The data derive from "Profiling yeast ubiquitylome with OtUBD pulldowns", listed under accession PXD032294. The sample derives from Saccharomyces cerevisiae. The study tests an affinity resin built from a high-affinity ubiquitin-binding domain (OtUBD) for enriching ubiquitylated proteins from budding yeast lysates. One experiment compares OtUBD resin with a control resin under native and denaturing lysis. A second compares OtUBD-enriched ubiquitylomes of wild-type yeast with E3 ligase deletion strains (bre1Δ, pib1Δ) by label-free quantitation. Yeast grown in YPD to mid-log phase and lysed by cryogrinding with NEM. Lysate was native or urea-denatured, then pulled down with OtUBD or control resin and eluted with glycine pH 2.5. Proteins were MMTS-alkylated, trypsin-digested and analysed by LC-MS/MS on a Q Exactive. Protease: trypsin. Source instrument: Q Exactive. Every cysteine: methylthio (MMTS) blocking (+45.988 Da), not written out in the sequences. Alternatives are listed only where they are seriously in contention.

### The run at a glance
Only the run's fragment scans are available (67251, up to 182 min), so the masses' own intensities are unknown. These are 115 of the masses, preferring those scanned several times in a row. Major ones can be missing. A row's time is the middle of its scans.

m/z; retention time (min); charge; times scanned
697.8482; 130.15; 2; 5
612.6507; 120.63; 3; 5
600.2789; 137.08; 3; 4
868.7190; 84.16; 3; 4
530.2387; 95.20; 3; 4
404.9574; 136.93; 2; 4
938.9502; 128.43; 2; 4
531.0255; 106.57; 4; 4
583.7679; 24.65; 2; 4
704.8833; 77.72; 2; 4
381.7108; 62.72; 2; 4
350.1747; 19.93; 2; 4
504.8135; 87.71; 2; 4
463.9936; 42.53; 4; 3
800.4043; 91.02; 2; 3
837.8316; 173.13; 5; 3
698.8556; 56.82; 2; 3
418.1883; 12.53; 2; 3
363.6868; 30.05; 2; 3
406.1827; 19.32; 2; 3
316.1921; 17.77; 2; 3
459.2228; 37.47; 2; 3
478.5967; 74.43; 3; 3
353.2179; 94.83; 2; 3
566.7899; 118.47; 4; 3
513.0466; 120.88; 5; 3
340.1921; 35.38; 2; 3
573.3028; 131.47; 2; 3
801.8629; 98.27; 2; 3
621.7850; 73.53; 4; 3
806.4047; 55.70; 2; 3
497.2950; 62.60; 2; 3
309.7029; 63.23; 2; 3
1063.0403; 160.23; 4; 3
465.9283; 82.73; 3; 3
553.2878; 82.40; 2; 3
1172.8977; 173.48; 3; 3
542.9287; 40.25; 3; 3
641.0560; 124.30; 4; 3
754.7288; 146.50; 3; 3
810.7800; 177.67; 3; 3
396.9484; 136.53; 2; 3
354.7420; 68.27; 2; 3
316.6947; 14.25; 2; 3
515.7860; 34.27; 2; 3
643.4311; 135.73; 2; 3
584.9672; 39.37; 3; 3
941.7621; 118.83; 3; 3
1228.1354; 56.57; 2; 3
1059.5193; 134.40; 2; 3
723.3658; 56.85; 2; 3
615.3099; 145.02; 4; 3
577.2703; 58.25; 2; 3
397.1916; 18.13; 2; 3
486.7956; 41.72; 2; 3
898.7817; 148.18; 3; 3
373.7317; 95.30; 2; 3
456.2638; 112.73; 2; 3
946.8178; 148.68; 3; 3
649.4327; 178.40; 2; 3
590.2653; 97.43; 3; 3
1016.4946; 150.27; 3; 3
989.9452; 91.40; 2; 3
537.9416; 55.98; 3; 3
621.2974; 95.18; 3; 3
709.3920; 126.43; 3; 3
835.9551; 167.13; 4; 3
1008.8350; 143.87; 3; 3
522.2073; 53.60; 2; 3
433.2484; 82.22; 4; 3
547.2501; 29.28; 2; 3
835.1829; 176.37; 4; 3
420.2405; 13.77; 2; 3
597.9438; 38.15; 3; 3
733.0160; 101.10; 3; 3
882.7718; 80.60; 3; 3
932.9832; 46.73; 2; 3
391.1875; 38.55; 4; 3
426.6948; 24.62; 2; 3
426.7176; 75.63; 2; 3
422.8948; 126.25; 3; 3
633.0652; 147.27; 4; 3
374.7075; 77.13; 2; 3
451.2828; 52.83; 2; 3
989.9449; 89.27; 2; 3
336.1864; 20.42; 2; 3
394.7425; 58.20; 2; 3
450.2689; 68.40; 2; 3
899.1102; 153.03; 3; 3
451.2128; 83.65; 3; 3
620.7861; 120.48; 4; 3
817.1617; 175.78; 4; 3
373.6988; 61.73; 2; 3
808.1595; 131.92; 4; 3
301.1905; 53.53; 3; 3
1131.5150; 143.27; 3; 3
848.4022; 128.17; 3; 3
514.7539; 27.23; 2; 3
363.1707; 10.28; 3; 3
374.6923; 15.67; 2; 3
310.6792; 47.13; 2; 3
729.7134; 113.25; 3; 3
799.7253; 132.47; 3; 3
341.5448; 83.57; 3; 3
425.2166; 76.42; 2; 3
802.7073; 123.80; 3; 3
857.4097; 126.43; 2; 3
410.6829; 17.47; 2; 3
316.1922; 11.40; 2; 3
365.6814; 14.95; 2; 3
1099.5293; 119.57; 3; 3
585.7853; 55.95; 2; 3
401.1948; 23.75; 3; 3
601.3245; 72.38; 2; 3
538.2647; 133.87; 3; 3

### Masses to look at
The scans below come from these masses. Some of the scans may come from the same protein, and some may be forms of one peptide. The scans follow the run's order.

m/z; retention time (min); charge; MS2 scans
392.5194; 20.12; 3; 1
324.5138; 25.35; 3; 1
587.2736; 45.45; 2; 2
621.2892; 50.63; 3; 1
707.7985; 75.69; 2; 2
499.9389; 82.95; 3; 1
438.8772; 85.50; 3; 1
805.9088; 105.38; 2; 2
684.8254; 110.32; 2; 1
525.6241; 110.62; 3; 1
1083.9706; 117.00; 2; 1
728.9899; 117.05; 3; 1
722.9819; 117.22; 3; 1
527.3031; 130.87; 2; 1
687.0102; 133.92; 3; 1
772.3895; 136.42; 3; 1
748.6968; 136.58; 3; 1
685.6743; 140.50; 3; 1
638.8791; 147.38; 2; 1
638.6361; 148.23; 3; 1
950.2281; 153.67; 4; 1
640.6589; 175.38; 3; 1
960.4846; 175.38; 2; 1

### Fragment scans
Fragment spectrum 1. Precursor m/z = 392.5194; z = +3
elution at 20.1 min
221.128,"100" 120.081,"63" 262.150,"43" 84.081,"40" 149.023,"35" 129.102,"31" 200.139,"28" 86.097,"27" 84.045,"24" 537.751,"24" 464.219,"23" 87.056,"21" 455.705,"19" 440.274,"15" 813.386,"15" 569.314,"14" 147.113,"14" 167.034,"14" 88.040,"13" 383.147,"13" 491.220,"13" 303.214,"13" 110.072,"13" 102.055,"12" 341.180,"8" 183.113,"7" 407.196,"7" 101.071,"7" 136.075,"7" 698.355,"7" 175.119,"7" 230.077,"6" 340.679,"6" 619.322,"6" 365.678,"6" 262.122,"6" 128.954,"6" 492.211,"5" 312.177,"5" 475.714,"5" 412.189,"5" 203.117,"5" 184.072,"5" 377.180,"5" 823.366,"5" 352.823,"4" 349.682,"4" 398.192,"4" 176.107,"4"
Explained peaks: 84.045 (E-H2O immonium); 84.081 (K-NH3 immonium); 87.056 (N immonium); 88.040 (D immonium); 102.055 (E immonium); 110.072 (H immonium); 120.081 (F immonium); 129.102 (y1-H2O); 147.113 (y1); 221.128 (a2); 230.077 (int. ND); 303.214 (y2); 340.679 (y5-H2O++); 349.682 (y5++); 398.192 (y6-H2O++); 407.196 (y6++); 440.274 (y3); 455.705 (y7-NH3++); 464.219 (y7++); 537.751 (y8++); 569.314 (y4); 698.355 (y5); 813.386 (y6)
Best match: TFNDEEHRK [confident, 99%]
From: Ataxin-10 homolog (CTR86, P25355)

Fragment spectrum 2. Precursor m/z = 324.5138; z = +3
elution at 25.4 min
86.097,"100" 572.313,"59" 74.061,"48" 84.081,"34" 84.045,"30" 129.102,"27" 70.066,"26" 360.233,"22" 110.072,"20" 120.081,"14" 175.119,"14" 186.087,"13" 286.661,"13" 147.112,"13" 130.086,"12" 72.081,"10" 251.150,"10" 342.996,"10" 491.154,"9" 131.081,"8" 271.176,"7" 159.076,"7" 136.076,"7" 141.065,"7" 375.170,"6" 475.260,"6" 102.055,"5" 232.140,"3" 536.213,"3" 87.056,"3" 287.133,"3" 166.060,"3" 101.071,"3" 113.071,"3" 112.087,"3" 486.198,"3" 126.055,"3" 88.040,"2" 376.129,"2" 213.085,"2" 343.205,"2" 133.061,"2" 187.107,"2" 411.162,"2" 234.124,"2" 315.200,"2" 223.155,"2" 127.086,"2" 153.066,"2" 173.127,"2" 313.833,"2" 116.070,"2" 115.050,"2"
Explained peaks: 70.066 (P immonium); 74.061 (a1); 84.081 (K-NH3 immonium); 86.097 (L/I immonium); 87.056 (int. GG-CO); 88.040 (D immonium); 112.087 (R-NH3 immonium); 115.050 (int. GG); 131.081 (a2); 141.065 (b2-H2O); 159.076 (b2); 175.119 (y1); 186.087 (int. GGA); 213.085 (int. PD); 232.140 (y2); 286.661 (y5++); 287.133 (b4); 343.205 (y6++); 360.233 (y3); 475.260 (y4); 572.313 (y5)
Best match: TGGAIPDKGR [confident, 99%]
From: Zinc finger chaperone ZPR1 (ZPR1, P53303)

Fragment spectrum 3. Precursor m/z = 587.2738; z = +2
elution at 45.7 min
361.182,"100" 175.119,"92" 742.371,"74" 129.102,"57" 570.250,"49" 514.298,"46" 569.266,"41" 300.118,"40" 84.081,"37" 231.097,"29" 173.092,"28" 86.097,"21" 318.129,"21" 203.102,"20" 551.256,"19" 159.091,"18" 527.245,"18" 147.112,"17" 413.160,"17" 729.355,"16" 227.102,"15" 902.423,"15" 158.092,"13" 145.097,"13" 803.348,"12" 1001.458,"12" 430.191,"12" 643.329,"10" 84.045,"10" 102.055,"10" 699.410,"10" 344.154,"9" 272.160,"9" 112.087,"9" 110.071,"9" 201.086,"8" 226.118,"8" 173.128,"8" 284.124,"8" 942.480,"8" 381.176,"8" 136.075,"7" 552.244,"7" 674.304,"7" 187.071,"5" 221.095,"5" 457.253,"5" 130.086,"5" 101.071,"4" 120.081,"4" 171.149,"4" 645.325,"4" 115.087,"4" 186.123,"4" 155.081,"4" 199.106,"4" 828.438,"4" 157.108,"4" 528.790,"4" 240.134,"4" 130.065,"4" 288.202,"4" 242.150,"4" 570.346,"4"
Explained peaks: 84.045 (E-H2O immonium); 86.097 (L/I immonium); 102.055 (E immonium); 112.087 (R-NH3 immonium); 145.097 (a2); 155.081 (b2-H2O); 157.108 (y1-H2O); 158.092 (y1-NH3); 173.092 (b2); 175.119 (y1); 288.202 (y2); 514.298 (y4); 1001.458 (y9)
Best match: ATGDADEPELR [confident, 99%]
From: DNA-directed RNA polymerase II subunit RPB1 (RPO21, P04050)

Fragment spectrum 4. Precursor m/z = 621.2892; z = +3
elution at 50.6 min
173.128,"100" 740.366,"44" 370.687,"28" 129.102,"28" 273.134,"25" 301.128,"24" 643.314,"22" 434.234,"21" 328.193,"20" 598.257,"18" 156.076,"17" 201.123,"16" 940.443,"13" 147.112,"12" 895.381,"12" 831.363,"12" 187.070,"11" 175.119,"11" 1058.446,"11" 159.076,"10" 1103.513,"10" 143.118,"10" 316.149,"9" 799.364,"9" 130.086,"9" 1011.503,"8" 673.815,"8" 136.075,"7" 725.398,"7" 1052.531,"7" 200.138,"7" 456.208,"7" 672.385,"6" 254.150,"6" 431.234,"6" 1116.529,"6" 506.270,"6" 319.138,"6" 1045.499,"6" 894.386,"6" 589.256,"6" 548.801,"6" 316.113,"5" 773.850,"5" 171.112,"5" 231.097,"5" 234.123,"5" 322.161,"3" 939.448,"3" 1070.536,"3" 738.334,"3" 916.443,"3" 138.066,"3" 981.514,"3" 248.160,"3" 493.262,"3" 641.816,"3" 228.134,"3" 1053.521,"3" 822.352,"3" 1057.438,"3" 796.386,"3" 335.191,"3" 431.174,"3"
Explained peaks: 129.102 (y1-H2O); 130.086 (y1-NH3); 147.112 (y1); 173.128 (a2); 201.123 (b2); 316.113 (int. DAE); 316.149 (b3); 431.174 (int. AETE); 641.816 (y11-CH4SO++); 672.385 (y5); 673.815 (y11++); 738.334 (y12++); 773.850 (y13++); 799.364 (y14-CH4SO++); 822.352 (y14-H2O++); 831.363 (y14++); 916.443 (y7); 1045.499 (y8); 1052.531 (y9-CH4SO); 1057.438 (b10-H2O); 1116.529 (y9)
Best match: SLDAETEAEEDHM[Oxidation]LKK [confident, 99%]
From: DNA-directed RNA polymerase II subunit RPB1 (RPO21, P04050)

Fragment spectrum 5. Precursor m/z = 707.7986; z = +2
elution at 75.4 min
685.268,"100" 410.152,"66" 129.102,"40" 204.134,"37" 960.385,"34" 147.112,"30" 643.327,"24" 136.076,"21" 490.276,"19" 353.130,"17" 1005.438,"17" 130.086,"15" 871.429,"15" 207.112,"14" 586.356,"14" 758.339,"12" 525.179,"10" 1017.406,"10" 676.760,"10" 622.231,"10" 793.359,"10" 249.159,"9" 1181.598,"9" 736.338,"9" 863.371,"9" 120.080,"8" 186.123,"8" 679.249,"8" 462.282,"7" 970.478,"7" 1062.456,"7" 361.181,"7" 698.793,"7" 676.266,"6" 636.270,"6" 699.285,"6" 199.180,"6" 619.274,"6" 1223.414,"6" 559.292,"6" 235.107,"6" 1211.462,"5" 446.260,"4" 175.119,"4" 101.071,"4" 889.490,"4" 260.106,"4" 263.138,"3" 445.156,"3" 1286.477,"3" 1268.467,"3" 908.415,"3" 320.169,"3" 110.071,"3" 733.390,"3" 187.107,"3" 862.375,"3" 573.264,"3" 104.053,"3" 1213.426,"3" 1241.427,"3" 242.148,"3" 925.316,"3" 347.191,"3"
Explained peaks: -
Best match: unassigned

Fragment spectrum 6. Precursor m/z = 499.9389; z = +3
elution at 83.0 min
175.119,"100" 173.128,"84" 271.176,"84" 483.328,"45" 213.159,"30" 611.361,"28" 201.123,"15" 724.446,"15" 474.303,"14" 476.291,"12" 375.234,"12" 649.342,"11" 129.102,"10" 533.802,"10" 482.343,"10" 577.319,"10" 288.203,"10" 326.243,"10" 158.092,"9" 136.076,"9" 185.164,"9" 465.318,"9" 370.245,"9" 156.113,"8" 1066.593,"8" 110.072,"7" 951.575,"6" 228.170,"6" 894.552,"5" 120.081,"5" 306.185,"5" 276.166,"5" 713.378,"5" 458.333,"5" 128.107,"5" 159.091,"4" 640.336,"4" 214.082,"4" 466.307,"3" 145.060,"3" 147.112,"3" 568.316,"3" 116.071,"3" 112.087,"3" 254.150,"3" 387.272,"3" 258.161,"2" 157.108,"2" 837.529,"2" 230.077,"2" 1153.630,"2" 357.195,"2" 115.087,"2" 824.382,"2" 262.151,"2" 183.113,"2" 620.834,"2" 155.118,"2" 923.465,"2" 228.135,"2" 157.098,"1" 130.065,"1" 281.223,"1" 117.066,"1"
Explained peaks: 110.072 (H immonium); 112.087 (R-NH3 immonium); 117.066 (int. GS-CO); 129.102 (int. VG-CO); 145.060 (int. GS); 157.098 (int. VG); 157.108 (y1-H2O); 158.092 (y1-NH3); 173.128 (a2); 175.119 (y1); 183.113 (b2-H2O); 201.123 (b2); 228.135 (int. GGL); 230.077 (int. N[Deamidated]GG); 276.166 (y2); 306.185 (y5++); 375.234 (y3); 474.303 (y4); 476.291 (y9++); 533.802 (y10++); 568.316 (y11-H2O++); 577.319 (y11++); 611.361 (y5); 620.834 (y12++); 640.336 (y13-H2O++); 649.342 (y13++); 724.446 (y6); 837.529 (y7); 894.552 (y8); 951.575 (y9); 1066.593 (y10); 1153.630 (y11)
Best match: TVGSSN[Deamidated]GGLIHVVTR [confident, 99%]
From: DNA-directed RNA polymerase II subunit RPB1 (RPO21, P04050)

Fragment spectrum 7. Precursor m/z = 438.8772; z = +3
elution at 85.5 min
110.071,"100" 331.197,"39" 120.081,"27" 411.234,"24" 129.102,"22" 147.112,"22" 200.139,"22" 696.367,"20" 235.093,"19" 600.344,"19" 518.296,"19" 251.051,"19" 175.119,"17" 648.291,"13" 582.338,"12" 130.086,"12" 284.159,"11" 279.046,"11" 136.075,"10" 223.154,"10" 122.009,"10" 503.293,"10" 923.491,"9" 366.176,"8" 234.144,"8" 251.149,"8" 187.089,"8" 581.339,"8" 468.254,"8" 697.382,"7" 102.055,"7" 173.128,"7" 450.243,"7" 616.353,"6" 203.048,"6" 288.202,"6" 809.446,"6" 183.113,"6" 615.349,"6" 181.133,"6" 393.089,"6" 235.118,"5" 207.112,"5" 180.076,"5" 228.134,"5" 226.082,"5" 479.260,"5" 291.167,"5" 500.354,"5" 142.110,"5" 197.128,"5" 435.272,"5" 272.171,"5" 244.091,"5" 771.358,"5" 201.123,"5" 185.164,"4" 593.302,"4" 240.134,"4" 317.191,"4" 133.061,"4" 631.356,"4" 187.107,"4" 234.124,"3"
Explained peaks: 102.055 (E immonium); 110.071 (H immonium); 129.102 (y1-H2O); 130.086 (y1-NH3); 147.112 (y1); 234.144 (y2); 235.093 (a2); 331.197 (y3); 366.176 (int. DIH); 393.089 (int. CEN); 450.243 (y4-H2O); 468.254 (y4); 479.260 (int. LDIH); 581.339 (y5); 696.367 (y6); 809.446 (y7); 923.491 (y8)
Best match: ICENLDIHPSK [confident, 99%]
From: Ribose-phosphate pyrophosphokinase 5 (PRS5, Q12265)
Likely interfering peptide: KIEFPPPSVAAR, charge 3, m/z 437.92; its peaks: 175.119 (y1); 317.191 (y3); 503.293 (y5); 518.296 (b4); 600.344 (y6); 615.349 (b5)

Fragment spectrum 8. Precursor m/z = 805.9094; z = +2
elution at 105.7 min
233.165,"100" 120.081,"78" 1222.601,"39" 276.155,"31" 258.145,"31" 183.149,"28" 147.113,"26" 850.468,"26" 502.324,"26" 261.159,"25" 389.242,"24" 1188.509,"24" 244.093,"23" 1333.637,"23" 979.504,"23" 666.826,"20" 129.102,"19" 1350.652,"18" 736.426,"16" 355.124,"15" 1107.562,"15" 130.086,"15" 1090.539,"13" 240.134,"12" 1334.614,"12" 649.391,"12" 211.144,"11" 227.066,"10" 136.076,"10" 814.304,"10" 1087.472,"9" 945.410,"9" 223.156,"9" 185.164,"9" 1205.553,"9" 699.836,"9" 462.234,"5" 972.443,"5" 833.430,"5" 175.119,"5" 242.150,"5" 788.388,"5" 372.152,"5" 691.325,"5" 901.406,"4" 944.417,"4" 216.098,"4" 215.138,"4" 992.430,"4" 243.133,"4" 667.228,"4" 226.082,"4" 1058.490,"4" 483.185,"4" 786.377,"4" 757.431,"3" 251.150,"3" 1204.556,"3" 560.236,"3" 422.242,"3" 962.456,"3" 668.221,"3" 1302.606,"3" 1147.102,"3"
Explained peaks: 120.081 (F immonium); 129.102 (y1-H2O); 130.086 (y1-NH3); 147.113 (y1); 215.138 (int. IE-CO); 216.098 (int. QD-CO); 233.165 (a2); 242.150 (int. IQ); 243.133 (int. IE); 244.093 (int. QD); 258.145 (y2-H2O); 261.159 (b2); 276.155 (y2); 372.152 (int. QDQ); 389.242 (y3); 462.234 (int. NSFL); 502.324 (y4); 649.391 (y5); 666.826 (y11-H2O++); 736.426 (y6); 833.430 (y7-NH3); 850.468 (y7); 944.417 (b8-H2O); 979.504 (y8); 1090.539 (y9-NH3); 1107.562 (y9); 1204.556 (b10-H2O); 1205.553 (b10-NH3); 1222.601 (y10); 1333.637 (y11-NH3); 1350.652 (y11)
Best match: FIQDQENSFLIEK [confident, 99%]
From: Ataxin-10 homolog (CTR86, P25355)
Likely interfering peptide: IVPLTDADSNYGAFK, charge 2, m/z 805.91; its peaks: 422.242 (y4); 786.377 (y7); 901.406 (y8); 972.443 (y9); 1087.472 (y10); 1188.509 (y11)

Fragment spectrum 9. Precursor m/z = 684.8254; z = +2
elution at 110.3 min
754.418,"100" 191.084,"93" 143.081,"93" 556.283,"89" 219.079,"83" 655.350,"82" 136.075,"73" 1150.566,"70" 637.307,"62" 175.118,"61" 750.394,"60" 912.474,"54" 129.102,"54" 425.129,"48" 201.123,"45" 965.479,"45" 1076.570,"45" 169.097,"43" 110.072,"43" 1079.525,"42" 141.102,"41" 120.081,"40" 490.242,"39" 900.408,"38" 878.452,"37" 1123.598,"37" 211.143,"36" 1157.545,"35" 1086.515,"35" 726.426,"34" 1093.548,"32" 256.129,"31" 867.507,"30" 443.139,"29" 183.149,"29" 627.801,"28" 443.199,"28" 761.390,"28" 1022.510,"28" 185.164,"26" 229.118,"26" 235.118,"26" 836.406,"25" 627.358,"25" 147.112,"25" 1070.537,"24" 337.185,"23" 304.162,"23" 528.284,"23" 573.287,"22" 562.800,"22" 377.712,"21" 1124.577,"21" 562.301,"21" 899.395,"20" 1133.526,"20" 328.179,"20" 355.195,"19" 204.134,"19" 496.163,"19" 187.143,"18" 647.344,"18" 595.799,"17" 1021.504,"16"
Explained peaks: 120.081 (F immonium); 175.118 (y1); 191.084 (a2); 219.079 (b2); 304.162 (y2); 490.242 (y3); 637.307 (y4); 750.394 (y5); 878.452 (y6); 965.479 (y7); 1079.525 (y8); 1133.526 (y9-NH3); 1150.566 (y9)
Best match: SMANSQLFWER [probable, 90%]
From: Ataxin-10 homolog (CTR86, P25355)

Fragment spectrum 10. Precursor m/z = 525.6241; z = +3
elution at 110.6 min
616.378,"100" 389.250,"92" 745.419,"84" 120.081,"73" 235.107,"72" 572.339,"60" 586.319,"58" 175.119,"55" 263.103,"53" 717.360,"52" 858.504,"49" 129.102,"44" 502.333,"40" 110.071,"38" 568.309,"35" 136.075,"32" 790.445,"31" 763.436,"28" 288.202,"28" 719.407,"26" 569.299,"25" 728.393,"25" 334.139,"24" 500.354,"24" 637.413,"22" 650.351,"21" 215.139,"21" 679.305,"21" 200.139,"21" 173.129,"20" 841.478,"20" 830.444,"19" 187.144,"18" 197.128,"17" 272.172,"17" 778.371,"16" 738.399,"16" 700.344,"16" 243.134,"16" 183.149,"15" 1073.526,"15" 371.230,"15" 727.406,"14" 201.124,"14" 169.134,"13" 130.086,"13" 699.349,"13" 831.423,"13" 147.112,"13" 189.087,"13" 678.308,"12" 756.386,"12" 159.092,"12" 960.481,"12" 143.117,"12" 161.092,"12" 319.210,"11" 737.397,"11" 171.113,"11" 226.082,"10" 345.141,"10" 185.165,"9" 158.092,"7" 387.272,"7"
Explained peaks: 158.092 (y1-NH3); 175.119 (y1); 187.144 (int. IT-CO); 197.128 (int. IT-H2O); 215.139 (int. IT); 243.134 (int. IE); 288.202 (y2); 345.141 (int. ENT); 371.230 (b3); 389.250 (y3); 502.333 (y4); 568.309 (b5-H2O); 586.319 (b5); 616.378 (y5); 699.349 (b6-H2O); 717.360 (b6); 727.406 (y6-H2O); 728.393 (y6-NH3); 745.419 (y6); 830.444 (b7); 841.478 (y7-NH3); 858.504 (y7); 1073.526 (b9)
Best match: KIENTMLENITLR [confident, 99%]
From: DNA-directed RNA polymerase II subunit RPB1 (RPO21, P04050)

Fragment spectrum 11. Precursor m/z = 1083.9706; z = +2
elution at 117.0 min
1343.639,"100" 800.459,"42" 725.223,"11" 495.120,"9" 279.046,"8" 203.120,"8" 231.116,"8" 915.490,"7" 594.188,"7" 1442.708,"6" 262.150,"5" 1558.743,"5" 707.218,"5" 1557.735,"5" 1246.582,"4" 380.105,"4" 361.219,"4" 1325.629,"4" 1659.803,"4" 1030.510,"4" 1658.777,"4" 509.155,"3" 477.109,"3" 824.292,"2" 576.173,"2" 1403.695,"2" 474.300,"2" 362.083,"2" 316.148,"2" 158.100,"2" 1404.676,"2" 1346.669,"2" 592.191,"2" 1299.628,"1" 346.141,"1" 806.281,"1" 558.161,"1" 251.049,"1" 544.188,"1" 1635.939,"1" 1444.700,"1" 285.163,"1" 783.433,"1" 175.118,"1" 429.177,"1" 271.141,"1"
Explained peaks: 175.118 (y1); 203.120 (a2); 231.116 (b2); 251.049 (int. CE-CO); 262.150 (y2); 279.046 (int. CE); 316.148 (int. TDV); 361.219 (y3); 474.300 (y4); 495.120 (int. CETD); 509.155 (b4); 544.188 (int. PSEDD); 592.191 (b5-H2O); 707.218 (b6-H2O); 725.223 (b6); 783.433 (y7-NH3); 800.459 (y7); 806.281 (b7-H2O); 824.292 (b7); 915.490 (y8); 1030.510 (y9); 1246.582 (y11); 1325.629 (y12-H2O); 1343.639 (y12); 1442.708 (y13); 1557.735 (y14); 1558.743 (y14 isotope); 1658.777 (y15)
Best match: MVCETDVPSEDDPTQLVSR [confident, 99%]
From: DNA-directed RNA polymerase II subunit RPB1 (RPO21, P04050)

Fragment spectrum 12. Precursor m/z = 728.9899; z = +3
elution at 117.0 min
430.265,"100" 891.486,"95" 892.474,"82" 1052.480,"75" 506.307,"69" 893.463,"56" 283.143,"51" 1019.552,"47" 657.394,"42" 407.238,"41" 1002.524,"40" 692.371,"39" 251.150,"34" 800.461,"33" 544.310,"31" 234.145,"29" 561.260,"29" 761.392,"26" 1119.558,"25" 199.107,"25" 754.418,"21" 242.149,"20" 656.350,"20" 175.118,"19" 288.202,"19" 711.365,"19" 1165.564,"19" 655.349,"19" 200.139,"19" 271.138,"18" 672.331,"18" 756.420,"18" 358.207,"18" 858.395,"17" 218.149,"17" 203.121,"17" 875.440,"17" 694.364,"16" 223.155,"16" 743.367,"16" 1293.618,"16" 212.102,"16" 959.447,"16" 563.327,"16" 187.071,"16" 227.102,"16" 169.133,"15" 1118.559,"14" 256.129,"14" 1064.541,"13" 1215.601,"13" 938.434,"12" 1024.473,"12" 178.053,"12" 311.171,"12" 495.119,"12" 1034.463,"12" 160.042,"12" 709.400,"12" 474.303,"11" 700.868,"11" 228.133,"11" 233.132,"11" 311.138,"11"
Explained peaks: 175.118 (y1); 474.303 (y4); 672.331 (y12++); 800.461 (y7)
Best match: M[Oxidation]VCETDVPSEDDPTQLVSR via the M+2 peak [unlikely, 30%]
From: DNA-directed RNA polymerase II subunit RPB1 (RPO21, P04050), if the peptide is right

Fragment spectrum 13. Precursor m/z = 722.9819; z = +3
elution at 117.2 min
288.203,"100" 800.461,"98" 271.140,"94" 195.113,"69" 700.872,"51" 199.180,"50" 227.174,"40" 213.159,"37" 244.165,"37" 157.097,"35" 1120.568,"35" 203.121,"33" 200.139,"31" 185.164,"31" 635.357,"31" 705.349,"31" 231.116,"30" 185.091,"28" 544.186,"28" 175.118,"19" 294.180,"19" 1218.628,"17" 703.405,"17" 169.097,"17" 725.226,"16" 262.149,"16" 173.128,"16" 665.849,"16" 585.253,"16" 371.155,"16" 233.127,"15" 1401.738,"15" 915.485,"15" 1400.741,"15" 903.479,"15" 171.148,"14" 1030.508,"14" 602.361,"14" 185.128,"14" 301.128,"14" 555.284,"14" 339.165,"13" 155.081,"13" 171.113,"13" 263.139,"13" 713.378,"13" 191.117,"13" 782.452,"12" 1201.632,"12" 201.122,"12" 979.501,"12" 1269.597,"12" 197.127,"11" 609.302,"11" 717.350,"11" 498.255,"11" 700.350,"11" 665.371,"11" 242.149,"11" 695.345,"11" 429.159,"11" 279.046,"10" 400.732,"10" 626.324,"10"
Same neutral mass as scan 11, in a different charge state and at about the same time. The peaks in common include that scan's b2, b6, y1, y2, y7, y8 and y9.
Explained peaks: 175.118 (y1); 203.121 (a2); 231.116 (b2); 262.149 (y2); 400.732 (y7++); 602.361 (y5); 703.405 (y6); 725.226 (b6); 782.452 (y7-H2O); 800.461 (y7); 915.485 (y8); 1030.508 (y9)
Best match: MVCETDVPSEDDPTQLVSR [confident, 99%]
From: DNA-directed RNA polymerase II subunit RPB1 (RPO21, P04050)

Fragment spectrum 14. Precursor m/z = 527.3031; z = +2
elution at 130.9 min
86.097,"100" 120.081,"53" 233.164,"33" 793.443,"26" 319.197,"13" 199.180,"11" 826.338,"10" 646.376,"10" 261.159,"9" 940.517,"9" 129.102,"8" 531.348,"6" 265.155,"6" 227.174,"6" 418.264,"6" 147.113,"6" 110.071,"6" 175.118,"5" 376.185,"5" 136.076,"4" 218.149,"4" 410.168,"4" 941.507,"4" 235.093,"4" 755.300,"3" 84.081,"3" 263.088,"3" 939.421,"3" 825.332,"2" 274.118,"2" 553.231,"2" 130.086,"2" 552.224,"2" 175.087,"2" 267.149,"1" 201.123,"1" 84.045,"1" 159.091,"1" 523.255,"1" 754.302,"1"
Explained peaks: 84.081 (K-NH3 immonium); 86.097 (L/I immonium); 120.081 (F immonium); 129.102 (y1-H2O); 130.086 (y1-NH3); 147.113 (y1); 201.123 (y2-NH3); 218.149 (y2); 233.164 (a2); 261.159 (b2); 319.197 (y3); 376.185 (int. FDI); 410.168 (int. FFD); 418.264 (y4); 523.255 (b4); 531.348 (y5); 646.376 (y6); 793.443 (y7); 940.517 (y8)
Best match: IFFDIVTAK [confident, 99%]
From: Ataxin-10 homolog (CTR86, P25355)

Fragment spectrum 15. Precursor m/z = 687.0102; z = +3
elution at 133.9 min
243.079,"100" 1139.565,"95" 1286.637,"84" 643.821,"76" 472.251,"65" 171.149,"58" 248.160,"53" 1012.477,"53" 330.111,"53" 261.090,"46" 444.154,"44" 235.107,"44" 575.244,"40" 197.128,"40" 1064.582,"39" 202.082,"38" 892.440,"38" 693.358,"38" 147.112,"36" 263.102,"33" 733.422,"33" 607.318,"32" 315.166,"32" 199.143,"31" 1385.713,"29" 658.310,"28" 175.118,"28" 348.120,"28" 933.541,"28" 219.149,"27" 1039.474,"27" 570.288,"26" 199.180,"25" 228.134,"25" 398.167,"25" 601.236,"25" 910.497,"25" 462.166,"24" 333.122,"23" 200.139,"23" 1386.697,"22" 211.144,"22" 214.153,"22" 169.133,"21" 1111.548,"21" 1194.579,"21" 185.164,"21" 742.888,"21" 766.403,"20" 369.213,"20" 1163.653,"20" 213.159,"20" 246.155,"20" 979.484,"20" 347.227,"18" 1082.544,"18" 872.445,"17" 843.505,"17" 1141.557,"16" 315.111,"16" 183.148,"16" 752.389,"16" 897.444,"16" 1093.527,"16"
Explained peaks: 147.112 (y1); 171.149 (int. VV-CO); 185.164 (int. IV-CO); 199.143 (int. VV); 200.139 (int. NI-CO); 202.082 (int. SN); 213.159 (int. IV); 228.134 (int. NI); 243.079 (b2-H2O); 248.160 (y2); 261.090 (b2); 315.111 (int. MSN-H2O); 315.166 (int. SNI); 330.111 (b3-H2O); 333.122 (int. MSN); 347.227 (y3); 348.120 (b3); 444.154 (b4-H2O); 462.166 (b4); 570.288 (y11++); 575.244 (b5); 643.821 (y12++); 693.358 (y13++); 742.888 (y14++); 910.497 (y8); 1082.544 (y10); 1139.565 (y11); 1286.637 (y12); 1385.713 (y13)
Best match: [Acetyl]-SMSNIVVFGGDSHPELVTK [confident, 99%]
From: Ribose-phosphate pyrophosphokinase 5 (PRS5, Q12265)

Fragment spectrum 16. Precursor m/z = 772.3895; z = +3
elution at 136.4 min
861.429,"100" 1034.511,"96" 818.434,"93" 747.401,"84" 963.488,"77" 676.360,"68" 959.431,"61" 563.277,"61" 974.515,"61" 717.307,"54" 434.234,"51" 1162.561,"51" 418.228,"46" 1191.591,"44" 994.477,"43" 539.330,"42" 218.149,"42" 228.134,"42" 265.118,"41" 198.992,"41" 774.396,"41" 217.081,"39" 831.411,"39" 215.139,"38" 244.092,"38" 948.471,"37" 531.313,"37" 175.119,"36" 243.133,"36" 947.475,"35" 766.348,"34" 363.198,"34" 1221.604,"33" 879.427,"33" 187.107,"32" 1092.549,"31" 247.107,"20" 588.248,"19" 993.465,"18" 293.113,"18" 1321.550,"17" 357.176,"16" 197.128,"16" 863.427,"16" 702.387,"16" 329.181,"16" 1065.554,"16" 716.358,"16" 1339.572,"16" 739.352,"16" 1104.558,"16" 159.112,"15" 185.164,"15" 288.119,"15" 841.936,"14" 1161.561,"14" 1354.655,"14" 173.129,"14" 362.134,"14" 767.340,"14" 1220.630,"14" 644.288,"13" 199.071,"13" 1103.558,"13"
Explained peaks: -
Best match: unidentified

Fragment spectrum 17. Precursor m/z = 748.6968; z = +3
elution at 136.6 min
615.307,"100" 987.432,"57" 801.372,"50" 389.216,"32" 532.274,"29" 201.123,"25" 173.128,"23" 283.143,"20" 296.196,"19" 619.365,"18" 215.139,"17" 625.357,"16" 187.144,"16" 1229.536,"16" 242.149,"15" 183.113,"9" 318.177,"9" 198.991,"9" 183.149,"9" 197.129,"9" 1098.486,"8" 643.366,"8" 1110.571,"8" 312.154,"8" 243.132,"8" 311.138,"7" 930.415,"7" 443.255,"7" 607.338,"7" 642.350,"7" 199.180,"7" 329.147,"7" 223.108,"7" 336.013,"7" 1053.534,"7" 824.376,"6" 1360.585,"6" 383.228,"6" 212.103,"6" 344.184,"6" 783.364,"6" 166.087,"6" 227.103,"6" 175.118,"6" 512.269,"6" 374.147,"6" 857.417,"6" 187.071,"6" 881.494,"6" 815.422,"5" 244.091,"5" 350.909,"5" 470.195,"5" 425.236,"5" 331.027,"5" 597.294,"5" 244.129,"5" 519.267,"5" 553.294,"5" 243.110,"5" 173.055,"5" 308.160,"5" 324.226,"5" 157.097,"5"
Explained peaks: 173.128 (a2); 183.113 (b2-H2O); 187.071 (int. GE); 187.144 (int. TL-CO); 197.129 (int. TL-H2O); 201.123 (b2); 215.139 (int. TL); 227.103 (int. EP); 242.149 (int. LQ); 243.110 (int. NQ); 243.132 (int. LE); 244.091 (int. GEG); 244.129 (y2-NH3); 296.196 (b3-H2O); 308.160 (y6++); 318.177 (y3); 344.184 (int. TLE); 374.147 (int. QMN); 389.216 (y4); 425.236 (b4-H2O); 443.255 (b4); 512.269 (b5-H2O); 597.294 (y6-H2O); 615.307 (y6); 625.357 (b6-H2O); 643.366 (b6); 783.364 (y8-H2O); 801.372 (y8); 930.415 (y9); 987.432 (y10); 1098.486 (y11-NH3); 1229.536 (y12); 1360.585 (y13)
Best match: VTLESILQMNQGEGEPEAGNK [confident, 99%]
From: DNA-directed RNA polymerase III subunit RPC6 (RPC34, P32910)

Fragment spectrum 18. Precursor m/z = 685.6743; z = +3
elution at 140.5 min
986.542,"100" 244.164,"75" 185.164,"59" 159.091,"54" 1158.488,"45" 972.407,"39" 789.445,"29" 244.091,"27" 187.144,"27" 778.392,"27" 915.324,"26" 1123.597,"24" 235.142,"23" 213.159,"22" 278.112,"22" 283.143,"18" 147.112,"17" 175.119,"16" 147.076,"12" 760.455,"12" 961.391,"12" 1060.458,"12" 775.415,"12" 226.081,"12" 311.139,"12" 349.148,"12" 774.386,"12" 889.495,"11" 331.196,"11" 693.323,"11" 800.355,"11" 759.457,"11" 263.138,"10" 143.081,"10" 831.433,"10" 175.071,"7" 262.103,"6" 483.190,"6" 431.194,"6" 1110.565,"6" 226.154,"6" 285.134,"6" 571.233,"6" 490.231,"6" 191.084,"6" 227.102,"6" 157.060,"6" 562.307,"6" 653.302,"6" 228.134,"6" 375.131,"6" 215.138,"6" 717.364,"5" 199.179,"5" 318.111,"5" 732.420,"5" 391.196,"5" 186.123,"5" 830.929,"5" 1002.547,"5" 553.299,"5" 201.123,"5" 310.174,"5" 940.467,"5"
Explained peaks: 147.076 (a2); 157.060 (b2-H2O); 175.071 (b2); 175.119 (y1); 244.091 (b3-H2O); 262.103 (b3); 375.131 (b4-H2O); 391.196 (int. INY); 553.299 (y10-H2O++); 562.307 (y10++); 717.364 (y12++); 774.386 (y13++); 830.929 (y14++); 831.433 (y14++ isotope); 889.495 (y8); 986.542 (y9); 1123.597 (y10)
Best match: SSSMINYFHPNLSVGMIR via the M+2 peak [confident, 99%]
From: RNA-binding protein RMD9-like, mitochondrial (YBR238C, P38330)

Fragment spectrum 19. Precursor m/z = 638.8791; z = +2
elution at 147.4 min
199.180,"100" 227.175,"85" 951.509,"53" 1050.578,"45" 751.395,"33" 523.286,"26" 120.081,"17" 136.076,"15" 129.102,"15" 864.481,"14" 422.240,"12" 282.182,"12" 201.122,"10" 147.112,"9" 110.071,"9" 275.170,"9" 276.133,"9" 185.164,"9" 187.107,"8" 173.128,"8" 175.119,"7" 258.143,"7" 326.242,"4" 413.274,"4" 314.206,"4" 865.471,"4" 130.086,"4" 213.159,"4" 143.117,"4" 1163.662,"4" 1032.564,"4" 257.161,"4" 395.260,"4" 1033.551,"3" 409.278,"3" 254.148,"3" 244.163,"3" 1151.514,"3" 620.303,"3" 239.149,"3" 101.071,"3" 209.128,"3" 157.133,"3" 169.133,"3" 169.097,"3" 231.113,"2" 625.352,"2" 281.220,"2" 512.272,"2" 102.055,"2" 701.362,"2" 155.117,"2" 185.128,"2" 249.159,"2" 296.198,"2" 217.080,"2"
Explained peaks: 101.071 (Q immonium); 120.081 (F immonium); 129.102 (y1-H2O); 130.086 (y1-NH3); 147.112 (y1); 169.097 (int. VS-H2O); 173.128 (int. SL-CO); 185.164 (int. LV-CO); 187.107 (int. VS); 199.180 (a2); 201.122 (int. SL); 213.159 (int. LV); 217.080 (int. DT); 227.175 (b2); 257.161 (y2-H2O); 258.143 (y2-NH3); 275.170 (y2); 276.133 (int. FQ); 296.198 (int. SLL-H2O); 314.206 (int. SLL); 326.242 (b3); 395.260 (b4-H2O); 413.274 (b4); 422.240 (y3); 523.286 (y4); 620.303 (y5-H2O); 751.395 (y6); 864.481 (y7); 951.509 (y8); 1032.564 (y9-H2O); 1033.551 (y9-NH3); 1050.578 (y9); 1163.662 (y10)
Best match: ILVSLLDTFQK [confident, 99%]
From: Ataxin-10 homolog (CTR86, P25355)

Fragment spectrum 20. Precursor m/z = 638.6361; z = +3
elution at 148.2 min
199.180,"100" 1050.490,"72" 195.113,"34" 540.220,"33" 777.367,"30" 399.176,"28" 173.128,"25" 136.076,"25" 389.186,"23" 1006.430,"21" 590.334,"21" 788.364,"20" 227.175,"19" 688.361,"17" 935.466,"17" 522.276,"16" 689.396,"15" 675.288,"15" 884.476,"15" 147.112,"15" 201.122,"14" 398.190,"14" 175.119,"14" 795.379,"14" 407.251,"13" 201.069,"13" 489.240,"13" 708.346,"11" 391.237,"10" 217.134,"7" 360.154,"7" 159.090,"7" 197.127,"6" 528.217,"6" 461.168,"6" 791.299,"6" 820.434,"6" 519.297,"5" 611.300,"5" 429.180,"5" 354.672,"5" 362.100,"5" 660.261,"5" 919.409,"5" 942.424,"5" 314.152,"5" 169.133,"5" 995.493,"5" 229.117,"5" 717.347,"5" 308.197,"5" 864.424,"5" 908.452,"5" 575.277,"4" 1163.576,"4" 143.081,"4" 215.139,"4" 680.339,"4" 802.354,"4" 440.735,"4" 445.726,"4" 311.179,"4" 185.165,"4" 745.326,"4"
Explained peaks: 159.090 (W immonium); 354.672 (b6++); 389.186 (b7-H2O++); 398.190 (b7++); 399.176 (y3); 407.251 (b3); 445.726 (b8-H2O++); 489.240 (b9-H2O++); 522.276 (b4); 528.217 (y4); 611.300 (b11-H2O++); 675.288 (y5); 708.346 (b6); 745.326 (y13-H2O++); 777.367 (b7-H2O); 788.364 (y6); 795.379 (b7); 908.452 (b8); 919.409 (y7); 995.493 (b9); 1006.430 (y8)
Best match: RIHN[Deamidated]GESISMLFEHGW [confident, 98%]
From: Ribose-phosphate pyrophosphokinase 5 (PRS5, Q12265)

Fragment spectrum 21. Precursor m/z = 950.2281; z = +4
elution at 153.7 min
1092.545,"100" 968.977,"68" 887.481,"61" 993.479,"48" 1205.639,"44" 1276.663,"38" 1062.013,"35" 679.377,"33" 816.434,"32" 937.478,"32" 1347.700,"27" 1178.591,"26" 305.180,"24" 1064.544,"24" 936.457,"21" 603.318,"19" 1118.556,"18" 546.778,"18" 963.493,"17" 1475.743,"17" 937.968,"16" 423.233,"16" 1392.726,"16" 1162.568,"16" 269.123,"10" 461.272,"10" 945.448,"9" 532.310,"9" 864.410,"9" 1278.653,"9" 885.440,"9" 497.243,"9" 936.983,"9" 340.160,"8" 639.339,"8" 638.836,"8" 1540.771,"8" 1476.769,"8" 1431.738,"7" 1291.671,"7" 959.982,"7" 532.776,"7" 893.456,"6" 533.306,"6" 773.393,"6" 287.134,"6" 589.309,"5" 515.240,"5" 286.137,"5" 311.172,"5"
Explained peaks: 269.123 (int. AQS-H2O); 287.134 (int. AQS); 305.180 (y3); 423.233 (b4); 461.272 (y5); 497.243 (b10++); 532.310 (y6); 532.776 (y10++); 546.778 (b11++); 603.318 (b12++); 638.836 (b13++); 639.339 (b13++ isotope); 679.377 (y7); 773.393 (b16-NH3++); 816.434 (y8); 936.457 (b9); 936.983 (y18-CH4SO++); 959.982 (y18-H2O++); 963.493 (y9); 968.977 (y18++); 993.479 (b10); 1062.013 (y20++); 1064.544 (y10); 1092.545 (b11); 1118.556 (y21++); 1178.591 (y11); 1205.639 (b12); 1276.663 (b13); 1291.671 (y12); 1347.700 (b14); 1392.726 (y13); 1431.738 (y28++); 1475.743 (b15)
Best match: SVVHPGEMVGVLAAQSIGEPATQM[Oxidation]TLNTFHFAGVASK [confident, 99%]
From: DNA-directed RNA polymerase II subunit RPB1 (RPO21, P04050)

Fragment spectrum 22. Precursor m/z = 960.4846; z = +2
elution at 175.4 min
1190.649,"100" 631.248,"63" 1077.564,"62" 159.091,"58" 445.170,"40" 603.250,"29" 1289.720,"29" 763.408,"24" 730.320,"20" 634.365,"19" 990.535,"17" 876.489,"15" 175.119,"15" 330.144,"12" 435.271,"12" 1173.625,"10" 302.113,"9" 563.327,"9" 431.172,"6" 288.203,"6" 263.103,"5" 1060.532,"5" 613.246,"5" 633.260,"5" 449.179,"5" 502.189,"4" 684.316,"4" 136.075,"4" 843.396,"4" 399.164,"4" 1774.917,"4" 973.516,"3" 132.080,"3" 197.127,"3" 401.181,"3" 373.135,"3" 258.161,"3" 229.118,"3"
Explained peaks: 159.091 (W immonium); 175.119 (y1); 263.103 (int. FD); 288.203 (y2); 302.113 (int. DW); 330.144 (b3); 401.181 (int. DWV); 435.271 (y3); 445.170 (b4); 449.179 (int. FDW); 563.327 (y4); 603.250 (a5); 631.248 (b5); 634.365 (y5); 730.320 (b6); 763.408 (y6); 843.396 (b7); 876.489 (y7); 973.516 (y8-NH3); 990.535 (y8); 1060.532 (y9-NH3); 1077.564 (y9); 1173.625 (y10-NH3); 1190.649 (y10); 1289.720 (y11)
Best match: [Gln->pyro-Glu]-QAFDWVLSNIEAQFLR [confident, 99%]
From: DNA-directed RNA polymerase II subunit RPB1 (RPO21, P04050)

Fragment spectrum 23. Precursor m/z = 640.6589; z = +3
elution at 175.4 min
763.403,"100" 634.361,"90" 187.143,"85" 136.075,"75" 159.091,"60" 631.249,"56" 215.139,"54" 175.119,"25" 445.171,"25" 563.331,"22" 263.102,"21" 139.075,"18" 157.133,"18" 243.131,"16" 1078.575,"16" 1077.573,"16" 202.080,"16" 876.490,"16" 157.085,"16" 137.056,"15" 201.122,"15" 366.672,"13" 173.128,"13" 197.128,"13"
Same neutral mass as scan 22, in a different charge state and at about the same time. Recurring here: that scan's b4, b5, y1, y4, y5, y6, y7 and y9.
Explained peaks: 159.091 (W immonium); 173.128 (int. LS-CO); 175.119 (y1); 201.122 (int. LS); 202.080 (int. SN); 215.139 (int. IE-CO); 243.131 (int. IE); 263.102 (int. FD); 445.171 (b4); 563.331 (y4); 631.249 (b5); 634.361 (y5); 763.403 (y6); 876.490 (y7); 1077.573 (y9); 1078.575 (y9 isotope)
Best match: [Gln->pyro-Glu]-QAFDWVLSNIEAQFLR [confident, 99%]
From: DNA-directed RNA polymerase II subunit RPB1 (RPO21, P04050)

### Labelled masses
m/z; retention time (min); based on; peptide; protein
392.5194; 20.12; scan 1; TFNDEEHRK; CTR86
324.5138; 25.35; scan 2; TGGAIPDKGR; ZPR1
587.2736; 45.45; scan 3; ATGDADEPELR; RPO21
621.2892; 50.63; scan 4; SLDAETEAEEDHM[Oxidation]LKK; RPO21
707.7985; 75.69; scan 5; unlabelled; -
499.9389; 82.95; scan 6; TVGSSN[Deamidated]GGLIHVVTR; RPO21
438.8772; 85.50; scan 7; ICENLDIHPSK; PRS5
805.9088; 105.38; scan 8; FIQDQENSFLIEK; CTR86
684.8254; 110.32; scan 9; SMANSQLFWER; CTR86
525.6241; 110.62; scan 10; KIENTMLENITLR; RPO21
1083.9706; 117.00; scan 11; MVCETDVPSEDDPTQLVSR; RPO21
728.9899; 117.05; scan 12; M[Oxidation]VCETDVPSEDDPTQLVSR via the M+2 peak (only a guess); RPO21, if the peptide is right
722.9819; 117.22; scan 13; MVCETDVPSEDDPTQLVSR; RPO21
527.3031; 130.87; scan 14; IFFDIVTAK; CTR86
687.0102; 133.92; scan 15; [Acetyl]-SMSNIVVFGGDSHPELVTK; PRS5
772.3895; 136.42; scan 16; unlabelled; -
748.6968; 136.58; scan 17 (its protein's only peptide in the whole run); VTLESILQMNQGEGEPEAGNK; RPC34 (rests on one peptide)
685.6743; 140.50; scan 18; SSSMINYFHPNLSVGMIR via the M+2 peak; YBR238C
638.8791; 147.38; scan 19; ILVSLLDTFQK; CTR86
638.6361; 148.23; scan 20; RIHN[Deamidated]GESISMLFEHGW; PRS5
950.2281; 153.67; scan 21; SVVHPGEMVGVLAAQSIGEPATQM[Oxidation]TLNTFHFAGVASK; RPO21
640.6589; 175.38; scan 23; [Gln->pyro-Glu]-QAFDWVLSNIEAQFLR; RPO21
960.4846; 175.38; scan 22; [Gln->pyro-Glu]-QAFDWVLSNIEAQFLR; RPO21

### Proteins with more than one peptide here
- Scans 1, 8, 9, 14 and 19: 5 peptides of Ataxin-10 homolog (CTR86, P25355). These scans cover residues 44-63, 223-244 and 383-393 of its 563 residues.
- Scans 3, 4, 6, 10, 11, 13, 21, 22 and 23: 7 peptides of DNA-directed RNA polymerase II subunit RPB1 (RPO21, P04050). These scans cover residues 146-164, 190-200, 621-635, 1040-1092 and 1247-1274 of its 1733 residues. Scan 12 may belong here too.
- Scans 7, 15 and 20: 3 peptides of Ribose-phosphate pyrophosphokinase 5 (PRS5, Q12265). These scans cover residues 2-31 and 481-496 of its 496 residues.